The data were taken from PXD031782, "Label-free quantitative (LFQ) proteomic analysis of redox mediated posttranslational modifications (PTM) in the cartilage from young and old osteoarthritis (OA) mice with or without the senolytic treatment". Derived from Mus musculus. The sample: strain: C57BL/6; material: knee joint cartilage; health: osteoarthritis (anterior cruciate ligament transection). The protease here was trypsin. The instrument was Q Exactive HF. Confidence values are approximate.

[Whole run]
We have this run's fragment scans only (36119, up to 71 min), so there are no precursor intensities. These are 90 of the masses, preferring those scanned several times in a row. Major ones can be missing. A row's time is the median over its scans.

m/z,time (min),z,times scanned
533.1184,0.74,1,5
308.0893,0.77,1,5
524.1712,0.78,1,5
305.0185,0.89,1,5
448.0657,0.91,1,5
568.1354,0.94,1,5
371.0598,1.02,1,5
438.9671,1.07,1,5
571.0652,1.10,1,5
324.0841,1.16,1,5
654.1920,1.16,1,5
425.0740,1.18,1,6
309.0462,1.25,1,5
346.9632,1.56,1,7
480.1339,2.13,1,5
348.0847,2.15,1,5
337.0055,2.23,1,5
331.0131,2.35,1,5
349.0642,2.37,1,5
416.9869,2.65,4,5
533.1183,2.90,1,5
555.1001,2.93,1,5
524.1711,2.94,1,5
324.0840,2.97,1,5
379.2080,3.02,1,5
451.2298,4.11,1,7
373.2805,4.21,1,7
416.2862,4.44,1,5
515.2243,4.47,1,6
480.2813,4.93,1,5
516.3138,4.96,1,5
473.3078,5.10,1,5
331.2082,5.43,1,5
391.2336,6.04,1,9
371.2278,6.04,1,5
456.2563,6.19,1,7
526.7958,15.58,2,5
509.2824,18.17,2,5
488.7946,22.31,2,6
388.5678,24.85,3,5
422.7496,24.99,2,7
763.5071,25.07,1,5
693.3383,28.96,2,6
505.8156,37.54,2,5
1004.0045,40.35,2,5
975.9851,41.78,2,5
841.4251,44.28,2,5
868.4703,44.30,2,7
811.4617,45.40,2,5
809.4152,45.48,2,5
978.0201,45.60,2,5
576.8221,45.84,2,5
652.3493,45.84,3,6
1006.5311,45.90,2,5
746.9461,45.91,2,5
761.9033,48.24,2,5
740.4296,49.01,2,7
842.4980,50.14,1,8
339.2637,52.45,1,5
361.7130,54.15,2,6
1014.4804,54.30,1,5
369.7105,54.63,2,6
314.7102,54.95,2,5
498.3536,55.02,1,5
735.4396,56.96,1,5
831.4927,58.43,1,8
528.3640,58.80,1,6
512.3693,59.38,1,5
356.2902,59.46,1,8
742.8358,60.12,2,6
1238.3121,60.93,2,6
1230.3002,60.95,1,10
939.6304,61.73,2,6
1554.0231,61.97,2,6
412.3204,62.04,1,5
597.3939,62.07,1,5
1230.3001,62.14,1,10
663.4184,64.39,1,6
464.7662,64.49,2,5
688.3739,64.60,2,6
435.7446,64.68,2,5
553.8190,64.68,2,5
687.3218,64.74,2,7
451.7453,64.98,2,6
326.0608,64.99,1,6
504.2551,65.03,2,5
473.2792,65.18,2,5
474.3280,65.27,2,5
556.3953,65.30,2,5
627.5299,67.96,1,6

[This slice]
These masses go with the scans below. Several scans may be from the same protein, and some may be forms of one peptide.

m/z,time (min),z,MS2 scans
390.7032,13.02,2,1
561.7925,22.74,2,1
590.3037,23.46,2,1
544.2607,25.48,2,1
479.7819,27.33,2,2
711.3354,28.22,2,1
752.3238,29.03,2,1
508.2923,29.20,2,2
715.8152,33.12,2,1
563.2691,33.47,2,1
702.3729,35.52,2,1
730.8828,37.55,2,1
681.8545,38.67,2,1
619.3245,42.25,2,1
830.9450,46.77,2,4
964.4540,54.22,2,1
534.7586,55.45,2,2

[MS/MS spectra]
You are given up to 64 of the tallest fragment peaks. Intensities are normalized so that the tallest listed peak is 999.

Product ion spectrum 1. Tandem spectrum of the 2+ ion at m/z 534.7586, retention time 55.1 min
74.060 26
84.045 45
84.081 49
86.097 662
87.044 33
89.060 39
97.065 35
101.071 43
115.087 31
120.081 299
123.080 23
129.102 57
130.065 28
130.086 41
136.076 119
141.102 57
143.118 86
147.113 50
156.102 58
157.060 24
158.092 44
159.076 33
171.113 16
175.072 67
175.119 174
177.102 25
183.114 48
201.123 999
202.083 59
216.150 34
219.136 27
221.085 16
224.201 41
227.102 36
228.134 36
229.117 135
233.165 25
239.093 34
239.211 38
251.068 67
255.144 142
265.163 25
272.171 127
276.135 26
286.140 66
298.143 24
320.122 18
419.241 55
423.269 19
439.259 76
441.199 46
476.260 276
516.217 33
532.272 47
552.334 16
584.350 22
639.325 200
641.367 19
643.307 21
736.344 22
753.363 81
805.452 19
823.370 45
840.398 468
Leading candidate: DISNYGFPR, 0.99
Fragment annotation: a2 = 201.123, imm L/I = 86.097, y7 = 840.398, imm F = 120.081, y4 = 476.260, y5 = 639.325, y1 = 175.119, y2-NH3 = 255.144, b2 = 229.117, y2 = 272.171, imm Y = 136.076, y6 = 753.363, int SN = 202.083, y3 = 419.241, y7-NH3 = 823.370, y1-NH3 = 158.092, b3-H2O = 298.143, y6-NH3 = 736.344

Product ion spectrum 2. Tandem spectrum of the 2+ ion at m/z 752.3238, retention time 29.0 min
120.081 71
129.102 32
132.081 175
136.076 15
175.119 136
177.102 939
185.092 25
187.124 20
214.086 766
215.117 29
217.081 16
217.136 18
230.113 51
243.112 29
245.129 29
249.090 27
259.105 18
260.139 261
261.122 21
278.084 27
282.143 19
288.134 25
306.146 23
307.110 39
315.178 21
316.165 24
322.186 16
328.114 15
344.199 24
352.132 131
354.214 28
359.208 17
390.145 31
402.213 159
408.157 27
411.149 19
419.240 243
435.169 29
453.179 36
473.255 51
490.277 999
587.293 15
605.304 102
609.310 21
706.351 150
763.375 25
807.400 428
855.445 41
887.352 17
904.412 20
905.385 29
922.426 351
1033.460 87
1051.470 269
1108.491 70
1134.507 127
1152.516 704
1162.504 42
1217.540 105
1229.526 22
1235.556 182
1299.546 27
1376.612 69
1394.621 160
Leading candidate: [Carbamidomethyl]-FM[Oxidation]TEDTTDAPFR, 0.90
Fragment annotation: y4 = 490.277, a1 = 177.102, y10 = 1152.516, y7 = 807.400, y8 = 922.426, y9 = 1051.470, y3 = 419.240, y11-CH4SO = 1235.556, y3-NH3 = 402.213, y6 = 706.351, y1 = 175.119, b2 = 352.132, y10-H2O = 1134.507, y5 = 605.304, y9-H2O = 1033.460, imm F = 120.081, y4-NH3 = 473.255, b3 = 453.179, b3-H2O = 435.169, int PF = 245.129, y11 = 1299.546, int M[Oxidation]T = 249.090, b2-CH4SO = 288.134, int APF = 316.165, y8-H2O = 904.412, int PF-CO = 217.136, y2 = 322.186, int DT = 217.081, y5-H2O = 587.293

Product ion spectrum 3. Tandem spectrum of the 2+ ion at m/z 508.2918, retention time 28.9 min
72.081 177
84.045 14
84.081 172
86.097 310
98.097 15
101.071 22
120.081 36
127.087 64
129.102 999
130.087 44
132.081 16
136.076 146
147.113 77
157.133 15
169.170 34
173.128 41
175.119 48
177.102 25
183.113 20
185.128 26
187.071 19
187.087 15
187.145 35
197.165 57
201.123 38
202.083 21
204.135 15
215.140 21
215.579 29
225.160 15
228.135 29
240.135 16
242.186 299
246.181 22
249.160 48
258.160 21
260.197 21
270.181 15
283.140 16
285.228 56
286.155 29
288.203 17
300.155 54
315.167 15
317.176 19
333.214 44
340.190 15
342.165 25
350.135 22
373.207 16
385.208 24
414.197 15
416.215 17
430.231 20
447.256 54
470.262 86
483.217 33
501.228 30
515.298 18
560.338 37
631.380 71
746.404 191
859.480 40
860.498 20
Leading candidate: [Carbamidomethyl]-VLDALNSVK, 0.90
Fragment annotation: a1 = 129.102, imm L/I = 86.097, a2 = 242.186, y7 = 746.404, imm V = 72.081, imm K-NH3 = 84.081, y1 = 147.113, y6 = 631.380, y4 = 447.256, int LDA = 300.155, y3 = 333.214, y1-NH3 = 130.087, y8 = 859.480, y5 = 560.338, int LN = 228.135, int AL = 185.128, b3 = 385.208, y2 = 246.181, int NS = 202.083, y4-NH3 = 430.231, int DA = 187.071, int LNS = 315.167, b2 = 270.181, int AL-CO = 157.133, int DALN = 414.197

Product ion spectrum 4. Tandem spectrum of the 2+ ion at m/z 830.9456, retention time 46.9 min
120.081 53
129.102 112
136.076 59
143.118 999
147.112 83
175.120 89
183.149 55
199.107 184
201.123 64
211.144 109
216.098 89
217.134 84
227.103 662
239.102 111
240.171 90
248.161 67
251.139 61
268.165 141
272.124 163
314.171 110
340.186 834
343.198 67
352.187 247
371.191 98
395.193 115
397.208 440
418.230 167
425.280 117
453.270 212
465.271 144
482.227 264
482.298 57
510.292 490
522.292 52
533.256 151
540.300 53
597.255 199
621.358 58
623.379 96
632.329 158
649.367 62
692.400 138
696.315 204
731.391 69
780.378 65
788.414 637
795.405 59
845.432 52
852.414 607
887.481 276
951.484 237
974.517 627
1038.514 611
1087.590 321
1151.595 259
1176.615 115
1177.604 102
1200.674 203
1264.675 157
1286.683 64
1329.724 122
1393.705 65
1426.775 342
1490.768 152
Leading candidate: [Carbamidomethyl]-IPELLSVGVVDSM[Oxidation]TK, 0.90
Fragment annotation: a1 = 143.118, int PEL = 340.186, int PE = 227.103, y8-CH4SO = 788.414, y10-CH4SO = 974.517, y10 = 1038.514, y8 = 852.414, b4 = 510.292, b3 = 397.208, y14-CH4SO = 1426.775, y9-CH4SO = 887.481, y4 = 482.227, y11 = 1151.595, y9 = 951.484, int PELL = 453.270, y6 = 696.315, y12-CH4SO = 1200.674, y5 = 597.255, int PE-CO = 199.107, y4-CH4SO = 418.230, y12 = 1264.675, y14 = 1490.768, y5-CH4SO = 533.256, b2 = 268.165, b6-H2O = 692.400, y13-CH4SO = 1329.724, y3 = 395.193, y1-H2O = 129.102, int VVD = 314.171, int GVVD = 371.191, b5 = 623.379, a2 = 240.171, y1 = 147.112, y7-CH4SO = 731.391, y2 = 248.161, int SVGV = 343.198, y13 = 1393.705, int LS = 201.123, a4 = 482.298, int PELLS = 540.300

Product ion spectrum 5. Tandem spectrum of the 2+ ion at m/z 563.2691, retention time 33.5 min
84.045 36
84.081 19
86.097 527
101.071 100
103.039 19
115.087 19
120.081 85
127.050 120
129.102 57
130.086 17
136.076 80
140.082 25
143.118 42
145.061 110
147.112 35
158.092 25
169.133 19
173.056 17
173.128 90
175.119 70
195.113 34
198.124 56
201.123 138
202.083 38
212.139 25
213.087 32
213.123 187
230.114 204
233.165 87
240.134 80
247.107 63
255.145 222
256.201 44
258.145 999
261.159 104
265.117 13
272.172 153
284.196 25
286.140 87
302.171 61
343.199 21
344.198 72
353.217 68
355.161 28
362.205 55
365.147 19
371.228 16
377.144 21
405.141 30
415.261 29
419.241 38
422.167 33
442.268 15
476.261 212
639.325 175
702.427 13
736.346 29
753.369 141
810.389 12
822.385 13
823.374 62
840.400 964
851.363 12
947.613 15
Compared with scan 1, this peptide measures about 57.02 Da heavier. Shared peaks include scan 1's y1, y2, y3, y4, y5, y6 and y7. Shifted by that mass: scan 1's b2 to 286.140.
Leading candidate: [Carbamidomethyl]-DISNYGFPR, 0.85
Fragment annotation: a2 = 258.145, y7 = 840.400, imm L/I = 86.097, y2-NH3 = 255.145, y4 = 476.261, y5 = 639.325, y2 = 272.172, y6 = 753.369, int IS = 201.123, a1 = 145.061, int IS-CO = 173.128, b2 = 286.140, imm F = 120.081, imm Y = 136.076, y1 = 175.119, y7-NH3 = 823.374, int SN = 202.083, y3 = 419.241, int SNYG = 422.167, y6-NH3 = 736.346, b3-H2O = 355.161, y1-NH3 = 158.092, int SNY = 365.147, b1 = 173.056, y7-H2O = 822.385

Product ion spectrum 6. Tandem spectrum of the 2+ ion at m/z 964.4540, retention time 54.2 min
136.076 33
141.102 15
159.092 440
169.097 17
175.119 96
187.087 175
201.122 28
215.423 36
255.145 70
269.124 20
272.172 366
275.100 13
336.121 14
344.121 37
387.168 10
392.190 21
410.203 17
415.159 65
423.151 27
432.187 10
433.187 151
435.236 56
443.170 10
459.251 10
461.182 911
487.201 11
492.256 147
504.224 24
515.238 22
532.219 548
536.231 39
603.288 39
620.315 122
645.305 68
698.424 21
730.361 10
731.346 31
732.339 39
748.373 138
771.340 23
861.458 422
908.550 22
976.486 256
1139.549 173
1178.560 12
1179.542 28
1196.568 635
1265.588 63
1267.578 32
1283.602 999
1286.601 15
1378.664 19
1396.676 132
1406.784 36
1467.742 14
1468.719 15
Leading candidate: [Gln->pyro-Glu]-QYWALSGYDLQQGYPR, 0.99
Fragment annotation: y11 = 1283.602, b3 = 461.182, y10 = 1196.568, b4 = 532.219, imm W = 159.092, y7 = 861.458, y2 = 272.172, y8 = 976.486, y9 = 1139.549, a3 = 433.187, y4 = 492.256, y6 = 748.373, y12 = 1396.676, y5 = 620.315, y1 = 175.119, y2-NH3 = 255.145, b5 = 645.305, y11-H2O = 1265.588, y3 = 435.236, y5-NH3 = 603.288, b6 = 732.339, imm Y = 136.076, y6-NH3 = 731.346, y10-NH3 = 1179.542, int LS = 201.122, int SGYD = 423.151, a4 = 504.224, b7-H2O = 771.340, y12-H2O = 1378.664, int GYD = 336.121, b2 = 275.100, y10-H2O = 1178.560, b3-H2O = 443.170

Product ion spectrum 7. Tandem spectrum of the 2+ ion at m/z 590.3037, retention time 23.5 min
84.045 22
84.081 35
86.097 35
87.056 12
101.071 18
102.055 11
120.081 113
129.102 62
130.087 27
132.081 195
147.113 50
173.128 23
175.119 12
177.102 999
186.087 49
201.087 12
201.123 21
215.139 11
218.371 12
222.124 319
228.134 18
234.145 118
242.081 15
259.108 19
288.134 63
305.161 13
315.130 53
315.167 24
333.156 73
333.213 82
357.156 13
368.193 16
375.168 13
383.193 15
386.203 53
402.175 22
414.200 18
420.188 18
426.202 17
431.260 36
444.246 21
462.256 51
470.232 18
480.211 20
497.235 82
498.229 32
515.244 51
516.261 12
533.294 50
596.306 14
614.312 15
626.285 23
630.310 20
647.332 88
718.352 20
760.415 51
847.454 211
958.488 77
Leading candidate: [Carbamidomethyl]-FQSLNAEVSK, 0.75
Fragment annotation: a1 = 177.102, y8 = 847.454, y2 = 234.145, imm F = 120.081, y6 = 647.332, y3 = 333.213, y9-NH3 = 958.488, b2 = 333.156, y1-H2O = 129.102, int SLNA = 386.203, int NAE = 315.130, y7 = 760.415, y4 = 462.256, y5 = 533.294, y1 = 147.113, int NA = 186.087, imm K-NH3 = 84.081, imm L/I = 86.097, y1-NH3 = 130.087, y6-H2O 2+ = 315.167, int SL-CO = 173.128, b3-H2O = 402.175, imm E-H2O = 84.045, y4-H2O = 444.246, int SL = 201.123, b6 = 718.352, y6-NH3 = 630.310, int LN = 228.134, b3 = 420.188, int NAEV = 414.200, imm Q = 101.071, a2 = 305.161, imm N = 87.056, int AE = 201.087, y5-NH3 = 516.261, imm E = 102.055

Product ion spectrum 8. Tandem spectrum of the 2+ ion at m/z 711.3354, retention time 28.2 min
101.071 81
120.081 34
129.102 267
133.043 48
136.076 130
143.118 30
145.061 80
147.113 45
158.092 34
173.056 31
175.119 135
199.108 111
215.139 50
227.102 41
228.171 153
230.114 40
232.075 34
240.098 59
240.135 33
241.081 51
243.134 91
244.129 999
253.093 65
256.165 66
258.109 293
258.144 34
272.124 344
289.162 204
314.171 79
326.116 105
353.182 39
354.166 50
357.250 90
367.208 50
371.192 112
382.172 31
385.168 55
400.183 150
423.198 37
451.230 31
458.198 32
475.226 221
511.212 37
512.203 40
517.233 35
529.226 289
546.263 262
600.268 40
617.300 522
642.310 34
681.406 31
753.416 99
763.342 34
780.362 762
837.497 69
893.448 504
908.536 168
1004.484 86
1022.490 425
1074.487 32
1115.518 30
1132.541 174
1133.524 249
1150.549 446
Leading candidate: [Carbamidomethyl]-DVQELYAAGENR, 0.75; or D[Carbamidomethyl]VQELYAAGENR, 0.10
Too few site-determining ions to place the modification firmly.
Fragment annotation under the best match: a2 = 244.129, y7 = 780.362, y6 = 617.300, y8 = 893.448, y10 = 1150.549, y9 = 1022.490, b2 = 272.124, int QE = 258.109, b4 = 529.226, y5 = 546.263, y4 = 475.226, y2 = 289.162, y10-H2O = 1132.541, b3 = 400.183, y1 = 175.119, imm Y = 136.076, int QEL = 371.192, int EL = 243.134, imm Q = 101.071, a1 = 145.061, int QE-H2O = 240.098, int EL-CO = 215.139, y6-NH3 = 600.268, int QE-CO = 230.114, b4-NH3 = 512.203, int QEL-H2O = 353.182, b4-H2O = 511.212, y1-NH3 = 158.092, b5 = 642.310, y7-NH3 = 763.342, y4-NH3 = 458.198, b3-H2O = 382.172, b1 = 173.056

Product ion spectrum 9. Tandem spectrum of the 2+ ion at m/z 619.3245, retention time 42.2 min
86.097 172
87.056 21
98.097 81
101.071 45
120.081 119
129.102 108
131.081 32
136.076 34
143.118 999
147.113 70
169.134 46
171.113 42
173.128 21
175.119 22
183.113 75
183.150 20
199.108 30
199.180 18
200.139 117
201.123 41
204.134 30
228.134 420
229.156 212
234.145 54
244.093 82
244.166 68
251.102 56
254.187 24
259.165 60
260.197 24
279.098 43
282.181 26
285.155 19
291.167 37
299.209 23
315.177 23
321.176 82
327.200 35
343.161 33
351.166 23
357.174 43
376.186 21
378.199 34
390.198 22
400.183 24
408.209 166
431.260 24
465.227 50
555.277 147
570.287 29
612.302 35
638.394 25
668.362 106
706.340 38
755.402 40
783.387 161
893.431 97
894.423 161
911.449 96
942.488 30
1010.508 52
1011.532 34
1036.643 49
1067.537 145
Leading candidate: [Carbamidomethyl]-LGVQDLFSSSK, 0.85
Fragment annotation: a1 = 143.118, b2 = 228.134, imm L/I = 86.097, y4 = 408.209, y7 = 783.387, y8-NH3 = 894.423, y5 = 555.277, y10 = 1067.537, imm F = 120.081, a2 = 200.139, y1-H2O = 129.102, y6 = 668.362, y8-H2O = 893.431, y8 = 911.449, int QD = 244.093, y3 = 321.176, y1 = 147.113, y2 = 234.145, y9 = 1010.508, imm Q = 101.071, b1 = 171.113, b3 = 327.200, int VQD = 343.161, b5 = 570.287, int GVQD = 400.183, a3 = 299.209, y4-H2O = 390.198, int DLF = 376.186, int GVQ = 285.155

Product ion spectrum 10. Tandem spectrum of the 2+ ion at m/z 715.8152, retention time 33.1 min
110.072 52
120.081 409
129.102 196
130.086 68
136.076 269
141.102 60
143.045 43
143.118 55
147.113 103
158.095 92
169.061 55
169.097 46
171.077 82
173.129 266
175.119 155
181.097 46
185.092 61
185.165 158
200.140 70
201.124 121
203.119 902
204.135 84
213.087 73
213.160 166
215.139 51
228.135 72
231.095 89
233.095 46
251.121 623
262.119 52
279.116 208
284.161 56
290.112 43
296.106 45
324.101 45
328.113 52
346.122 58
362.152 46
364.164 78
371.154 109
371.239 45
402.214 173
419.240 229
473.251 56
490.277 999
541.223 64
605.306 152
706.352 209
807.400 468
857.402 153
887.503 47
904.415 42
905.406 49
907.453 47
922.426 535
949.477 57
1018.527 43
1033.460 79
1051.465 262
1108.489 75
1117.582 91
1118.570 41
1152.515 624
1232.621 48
Compared with scan 2, this peptide measures about 73.02 Da lighter. Shared peaks include that scan's y3, y4, y5, y6, y7, y8, y9 and y10. Moved by the same mass: scan 2's b2 to 279.116.
Leading candidate: FMTEDTTDAPFR, 0.99
Fragment annotation: y4 = 490.277, y10 = 1152.515, a2 = 251.121, y8 = 922.426, y7 = 807.400, imm F = 120.081, y9 = 1051.465, y3 = 419.240, y6 = 706.352, b2 = 279.116, y3-NH3 = 402.214, y1 = 175.119, y5 = 605.306, y9-H2O = 1033.460, int AP-CO = 141.102, int TED = 346.122, y4-NH3 = 473.251, int TED-H2O = 328.113, y8-NH3 = 905.406, b3-H2O = 362.152, int AP = 169.097, int MT = 233.095, y8-H2O = 904.415

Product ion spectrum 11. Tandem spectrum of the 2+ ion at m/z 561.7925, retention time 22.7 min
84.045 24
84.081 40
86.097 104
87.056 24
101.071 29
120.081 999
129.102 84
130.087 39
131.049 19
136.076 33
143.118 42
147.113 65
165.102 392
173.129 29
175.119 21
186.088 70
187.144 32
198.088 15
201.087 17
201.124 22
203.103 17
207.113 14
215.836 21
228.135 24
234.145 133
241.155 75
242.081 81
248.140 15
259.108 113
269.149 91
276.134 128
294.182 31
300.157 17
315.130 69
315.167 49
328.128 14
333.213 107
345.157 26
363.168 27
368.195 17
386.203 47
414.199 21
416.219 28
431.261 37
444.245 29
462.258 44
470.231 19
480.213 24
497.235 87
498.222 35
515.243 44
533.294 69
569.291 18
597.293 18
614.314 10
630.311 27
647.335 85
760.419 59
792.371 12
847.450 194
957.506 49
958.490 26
Leading candidate: FQSLNAEVSK, 0.99
Fragment annotation: imm F = 120.081, y8 = 847.450, y2 = 234.145, b2 = 276.134, b2-NH3 = 259.108, y3 = 333.213, imm L/I = 86.097, y6 = 647.335, y1-H2O = 129.102, int NA = 186.088, y5 = 533.294, int NAE = 315.130, y1 = 147.113, y7 = 760.419, y6-H2O 2+ = 315.167, y9-H2O = 957.506, int SLNA = 386.203, y4 = 462.258, imm K-NH3 = 84.081, y1-NH3 = 130.087, imm Q = 101.071, int SL-CO = 173.129, y4-H2O = 444.245, y6-NH3 = 630.311, b3 = 363.168, y9-NH3 = 958.490, b3-H2O = 345.157, imm N = 87.056, int LN = 228.135, imm E-H2O = 84.045, int SL = 201.124, int NAEV = 414.199, int AEV = 300.157, int AE = 201.087, a2 = 248.140

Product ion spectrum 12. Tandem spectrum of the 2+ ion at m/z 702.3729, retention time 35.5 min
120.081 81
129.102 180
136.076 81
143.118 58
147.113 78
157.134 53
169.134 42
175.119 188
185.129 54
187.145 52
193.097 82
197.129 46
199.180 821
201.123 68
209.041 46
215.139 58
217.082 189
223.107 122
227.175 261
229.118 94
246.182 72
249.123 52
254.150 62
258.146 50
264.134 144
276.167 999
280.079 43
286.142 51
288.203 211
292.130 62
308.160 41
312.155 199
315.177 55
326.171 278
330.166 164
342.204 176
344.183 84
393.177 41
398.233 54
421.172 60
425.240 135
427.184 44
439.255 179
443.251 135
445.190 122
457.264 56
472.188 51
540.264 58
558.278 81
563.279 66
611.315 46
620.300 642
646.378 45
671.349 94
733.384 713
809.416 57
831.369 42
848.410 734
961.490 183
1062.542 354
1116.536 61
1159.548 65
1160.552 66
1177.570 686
Leading candidate: IIDTLDIGATDTR, 0.99
Fragment annotation: y2 = 276.167, a2 = 199.180, y8 = 848.410, y7 = 733.384, y11 = 1177.570, y6 = 620.300, y10 = 1062.542, b2 = 227.175, int IDT-H2O = 312.155, int DT = 217.082, y1 = 175.119, y9 = 961.490, b3 = 342.204, int IDT = 330.166, b4 = 443.251, b4-H2O = 425.240, int DTLD = 445.190, int ID = 229.118, int ID-CO = 201.123, y11-NH3 = 1160.552, y5 = 563.279, y11-H2O = 1159.548, int TL = 215.139, int TL-CO = 187.145, int DIG = 286.142, int TL-H2O = 197.129

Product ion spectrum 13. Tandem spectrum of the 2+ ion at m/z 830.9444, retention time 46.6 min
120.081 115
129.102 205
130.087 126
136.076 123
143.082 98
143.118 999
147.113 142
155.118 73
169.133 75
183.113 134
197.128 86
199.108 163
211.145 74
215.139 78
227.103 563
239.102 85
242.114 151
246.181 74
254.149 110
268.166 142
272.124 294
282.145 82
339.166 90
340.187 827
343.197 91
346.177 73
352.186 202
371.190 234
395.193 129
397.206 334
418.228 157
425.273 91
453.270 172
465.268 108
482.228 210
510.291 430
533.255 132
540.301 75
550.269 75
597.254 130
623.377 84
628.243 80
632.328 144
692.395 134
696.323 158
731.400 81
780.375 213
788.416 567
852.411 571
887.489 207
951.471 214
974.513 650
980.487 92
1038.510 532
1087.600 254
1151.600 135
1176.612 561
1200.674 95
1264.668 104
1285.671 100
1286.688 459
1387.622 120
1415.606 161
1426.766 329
The same precursor as scan 4 and at about the same time. Shared peaks include scan 4's y4, y5, y6, y8, y9, y10, y11 and y12.
Leading candidate: [Carbamidomethyl]-IPELLSVGVVDSM[Oxidation]TK, 0.70
Fragment annotation: a1 = 143.118, int PEL = 340.187, y10-CH4SO = 974.513, y8 = 852.411, y8-CH4SO = 788.416, y10 = 1038.510, b4 = 510.291, b3 = 397.206, y11-CH4SO = 1087.600, int GVVD = 371.190, y9 = 951.471, y4 = 482.228, y1-H2O = 129.102, int PELL = 453.270, y6 = 696.323, y4-CH4SO = 418.228, y6-CH4SO = 632.328, y1 = 147.113, b2 = 268.166, y11 = 1151.600, b6-H2O = 692.395, y5-CH4SO = 533.255, y5 = 597.254, y3 = 395.193, y1-NH3 = 130.087, y12 = 1264.668, y12-CH4SO = 1200.674, int SVGV = 343.197, b5 = 623.377, int PELLS = 540.301

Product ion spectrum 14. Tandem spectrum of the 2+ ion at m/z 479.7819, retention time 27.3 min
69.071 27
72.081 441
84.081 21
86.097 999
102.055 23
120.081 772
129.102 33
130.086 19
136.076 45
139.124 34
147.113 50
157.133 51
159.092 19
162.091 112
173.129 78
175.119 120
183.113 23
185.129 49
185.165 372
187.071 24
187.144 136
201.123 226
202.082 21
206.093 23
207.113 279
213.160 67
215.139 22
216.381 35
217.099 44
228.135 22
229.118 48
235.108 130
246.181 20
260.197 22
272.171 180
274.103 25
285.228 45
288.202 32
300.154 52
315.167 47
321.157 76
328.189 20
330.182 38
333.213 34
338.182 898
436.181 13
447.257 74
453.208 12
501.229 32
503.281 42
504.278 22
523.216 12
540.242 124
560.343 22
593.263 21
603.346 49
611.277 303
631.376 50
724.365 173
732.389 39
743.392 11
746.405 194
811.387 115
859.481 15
Relative to scan 3, the neutral mass is about 57.02 Da lighter. The peaks in common include scan 3's y1, y2, y3, y4, y5, y6, y7 and y8. Moved by the same mass: that scan's b2 to 213.160, b3 to 328.189.
Leading candidate: VLDALNSVK, 0.99
Fragment annotation: imm L/I = 86.097, imm V = 72.081, a2 = 185.165, y7 = 746.405, y4 = 447.257, b2 = 213.160, int LDA = 300.154, y6 = 631.376, y1 = 147.113, int LNS = 315.167, y3 = 333.213, y1-H2O = 129.102, y5 = 560.343, imm K-NH3 = 84.081, b3 = 328.189, y2 = 246.181, y1-NH3 = 130.086, y8 = 859.481

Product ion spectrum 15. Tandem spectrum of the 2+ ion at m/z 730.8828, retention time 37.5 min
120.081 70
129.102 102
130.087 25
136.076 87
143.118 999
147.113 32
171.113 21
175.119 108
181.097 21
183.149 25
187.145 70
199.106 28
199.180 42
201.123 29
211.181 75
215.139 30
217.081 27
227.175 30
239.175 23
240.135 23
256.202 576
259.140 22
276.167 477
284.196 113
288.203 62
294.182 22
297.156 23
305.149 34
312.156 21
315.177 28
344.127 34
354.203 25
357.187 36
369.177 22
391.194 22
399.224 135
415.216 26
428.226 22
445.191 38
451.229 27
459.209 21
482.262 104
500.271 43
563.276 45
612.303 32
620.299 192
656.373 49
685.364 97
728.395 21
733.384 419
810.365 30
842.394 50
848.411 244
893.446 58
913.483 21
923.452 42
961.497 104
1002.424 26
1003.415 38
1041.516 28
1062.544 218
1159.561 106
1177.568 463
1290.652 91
Against scan 12, this peptide measures about 57.02 Da heavier. Recurring here: that scan's y2, y5, y6, y7, y8, y9, y10 and y11. Moved by the same mass: scan 12's b2 to 284.196, b3 to 399.224, b4 to 500.271.
Leading candidate: [Carbamidomethyl]-IIDTLDIGATDTR, 0.85
Fragment annotation: a1 = 143.118, a2 = 256.202, y2 = 276.167, y11 = 1177.568, y7 = 733.384, y8 = 848.411, y10 = 1062.544, y6 = 620.299, b3 = 399.224, b2 = 284.196, y1 = 175.119, y11-H2O = 1159.561, y9 = 961.497, b4-H2O = 482.262, y12 = 1290.652, int TL-CO = 187.145, y5 = 563.276, b4 = 500.271, int DTLD = 445.191, int TL = 215.139, int DT = 217.081, y2-NH3 = 259.140, y3 = 391.194, b1 = 171.113

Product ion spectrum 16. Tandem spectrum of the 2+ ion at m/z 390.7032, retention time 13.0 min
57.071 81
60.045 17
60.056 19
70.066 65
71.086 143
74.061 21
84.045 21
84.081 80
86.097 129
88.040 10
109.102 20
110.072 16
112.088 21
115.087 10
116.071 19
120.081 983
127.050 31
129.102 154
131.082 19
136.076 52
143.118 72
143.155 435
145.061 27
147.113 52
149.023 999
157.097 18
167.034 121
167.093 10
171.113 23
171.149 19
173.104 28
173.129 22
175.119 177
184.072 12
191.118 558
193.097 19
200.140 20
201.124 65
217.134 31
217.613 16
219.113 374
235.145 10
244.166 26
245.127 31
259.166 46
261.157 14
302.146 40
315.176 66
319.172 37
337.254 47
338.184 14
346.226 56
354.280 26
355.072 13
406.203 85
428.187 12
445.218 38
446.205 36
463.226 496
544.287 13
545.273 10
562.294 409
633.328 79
Leading candidate: FAVGSGSR, 0.99
Fragment annotation: imm F = 120.081, a2 = 191.118, y5 = 463.226, y6 = 562.294, b2 = 219.113, y1 = 175.119, int VG-CO = 129.102, y4 = 406.203, y7 = 633.328, int AV-CO = 143.118, y3-NH3 = 302.146, y5-H2O = 445.218, y3 = 319.172, y2-NH3 = 245.127, int GS-H2O = 127.050, int GS = 145.061, int AV = 171.113, imm R-NH3 = 112.088, int VG = 157.097, imm S = 60.045, y6-H2O = 544.287, y6-NH3 = 545.273

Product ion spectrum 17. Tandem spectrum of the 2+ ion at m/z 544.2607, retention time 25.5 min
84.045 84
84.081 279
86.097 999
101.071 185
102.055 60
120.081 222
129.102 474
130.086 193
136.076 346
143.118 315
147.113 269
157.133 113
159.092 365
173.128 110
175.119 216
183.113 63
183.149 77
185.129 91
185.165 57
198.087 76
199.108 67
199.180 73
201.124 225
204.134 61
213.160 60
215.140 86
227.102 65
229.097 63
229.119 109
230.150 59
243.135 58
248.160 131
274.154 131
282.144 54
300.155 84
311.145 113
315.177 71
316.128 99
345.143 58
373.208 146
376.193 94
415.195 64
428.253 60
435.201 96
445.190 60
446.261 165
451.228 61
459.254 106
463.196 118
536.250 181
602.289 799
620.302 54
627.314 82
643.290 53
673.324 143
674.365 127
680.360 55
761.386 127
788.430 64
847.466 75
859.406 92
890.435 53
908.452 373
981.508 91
Leading candidate: IDWAPESNR, 0.98
Fragment annotation: imm L/I = 86.097, y5 = 602.289, imm W = 159.092, a2 = 201.124, y1 = 175.119, y6 = 673.324, b2 = 229.119, y3 = 376.193, y7 = 859.406, imm E-H2O = 84.045, b3 = 415.195, imm E = 102.055

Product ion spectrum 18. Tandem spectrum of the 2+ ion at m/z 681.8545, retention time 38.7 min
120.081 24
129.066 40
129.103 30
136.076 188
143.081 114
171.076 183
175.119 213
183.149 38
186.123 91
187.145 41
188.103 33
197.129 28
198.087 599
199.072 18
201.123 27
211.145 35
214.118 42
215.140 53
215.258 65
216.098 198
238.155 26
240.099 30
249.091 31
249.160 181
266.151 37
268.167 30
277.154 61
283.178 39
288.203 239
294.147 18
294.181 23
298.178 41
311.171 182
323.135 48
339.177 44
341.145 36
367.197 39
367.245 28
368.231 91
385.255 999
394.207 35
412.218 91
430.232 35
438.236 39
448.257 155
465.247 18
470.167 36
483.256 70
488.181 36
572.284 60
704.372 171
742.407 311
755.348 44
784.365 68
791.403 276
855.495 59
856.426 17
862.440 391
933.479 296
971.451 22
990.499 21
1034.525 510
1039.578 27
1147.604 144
Leading candidate: [Carbamidomethyl]-GTITAASGFDPLR, 0.70
Fragment annotation: y3 = 385.255, b2-H2O = 198.087, y10 = 1034.525, y8 = 862.440, y9 = 933.479, y7 = 791.403, y2 = 288.203, y1 = 175.119, b2 = 216.098, b3-H2O = 311.171, y6 = 704.372, y11 = 1147.604, int AA = 143.081, b4-H2O = 412.218, y3-NH3 = 368.231, b5-H2O = 483.256, int TI = 215.140, int TI-CO = 187.145, int PL-CO = 183.149, b4 = 430.232, int PL = 211.145, a2 = 188.103, y3-H2O = 367.245, int TI-H2O = 197.129, imm F = 120.081

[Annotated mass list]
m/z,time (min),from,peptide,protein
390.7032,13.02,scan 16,FAVGSGSR,Arpc1b
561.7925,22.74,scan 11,FQSLNAEVSK,Serpinb1a
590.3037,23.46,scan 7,[Carbamidomethyl]-FQSLNAEVSK (uncertain),"Serpinb1a, if the peptide is right"
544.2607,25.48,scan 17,IDWAPESNR,Arpc1b
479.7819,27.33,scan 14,VLDALNSVK,Ca1
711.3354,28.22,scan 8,[Carbamidomethyl]-DVQELYAAGENR (site uncertain),Anxa11
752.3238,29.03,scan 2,[Carbamidomethyl]-FM[Oxidation]TEDTTDAPFR,Serpinb1a
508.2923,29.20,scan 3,[Carbamidomethyl]-VLDALNSVK,Ca1
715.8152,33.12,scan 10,FMTEDTTDAPFR,Serpinb1a
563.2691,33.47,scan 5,[Carbamidomethyl]-DISNYGFPR,Mmp8
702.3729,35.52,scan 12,IIDTLDIGATDTR,Matn3
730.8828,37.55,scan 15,[Carbamidomethyl]-IIDTLDIGATDTR,Matn3
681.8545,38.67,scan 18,[Carbamidomethyl]-GTITAASGFDPLR (uncertain),"Anxa11, if the peptide is right"
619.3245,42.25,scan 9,[Carbamidomethyl]-LGVQDLFSSSK,Serpinb1a (or a close relative)
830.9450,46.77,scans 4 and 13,[Carbamidomethyl]-IPELLSVGVVDSM[Oxidation]TK,Serpinb1a
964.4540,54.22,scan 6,[Gln->pyro-Glu]-QYWALSGYDLQQGYPR,Mmp8
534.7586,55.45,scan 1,DISNYGFPR,Mmp8

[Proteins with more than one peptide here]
- Scans 1, 5 and 6: 2 peptides of Neutrophil collagenase (Mmp8, O70138). These scans cover residues 348-372 of its 465 residues.
- Scans 2, 4, 9, 10 and 11: 4 peptides of Leukocyte elastase inhibitor A (Serpinb1a, Q9D154). These scans cover residues 70-79, 144-158, 175-186 and 291-301 of its 379 residues. 1 of the peptides could also come from a close relative. Scans 7 and 13 may belong here too.
- Scans 16 and 17: 2 peptides of Actin-related protein 2/3 complex subunit 1B (Arpc1b, Q9WV32). These scans cover residues 58-66 and 111-118 of its 372 residues.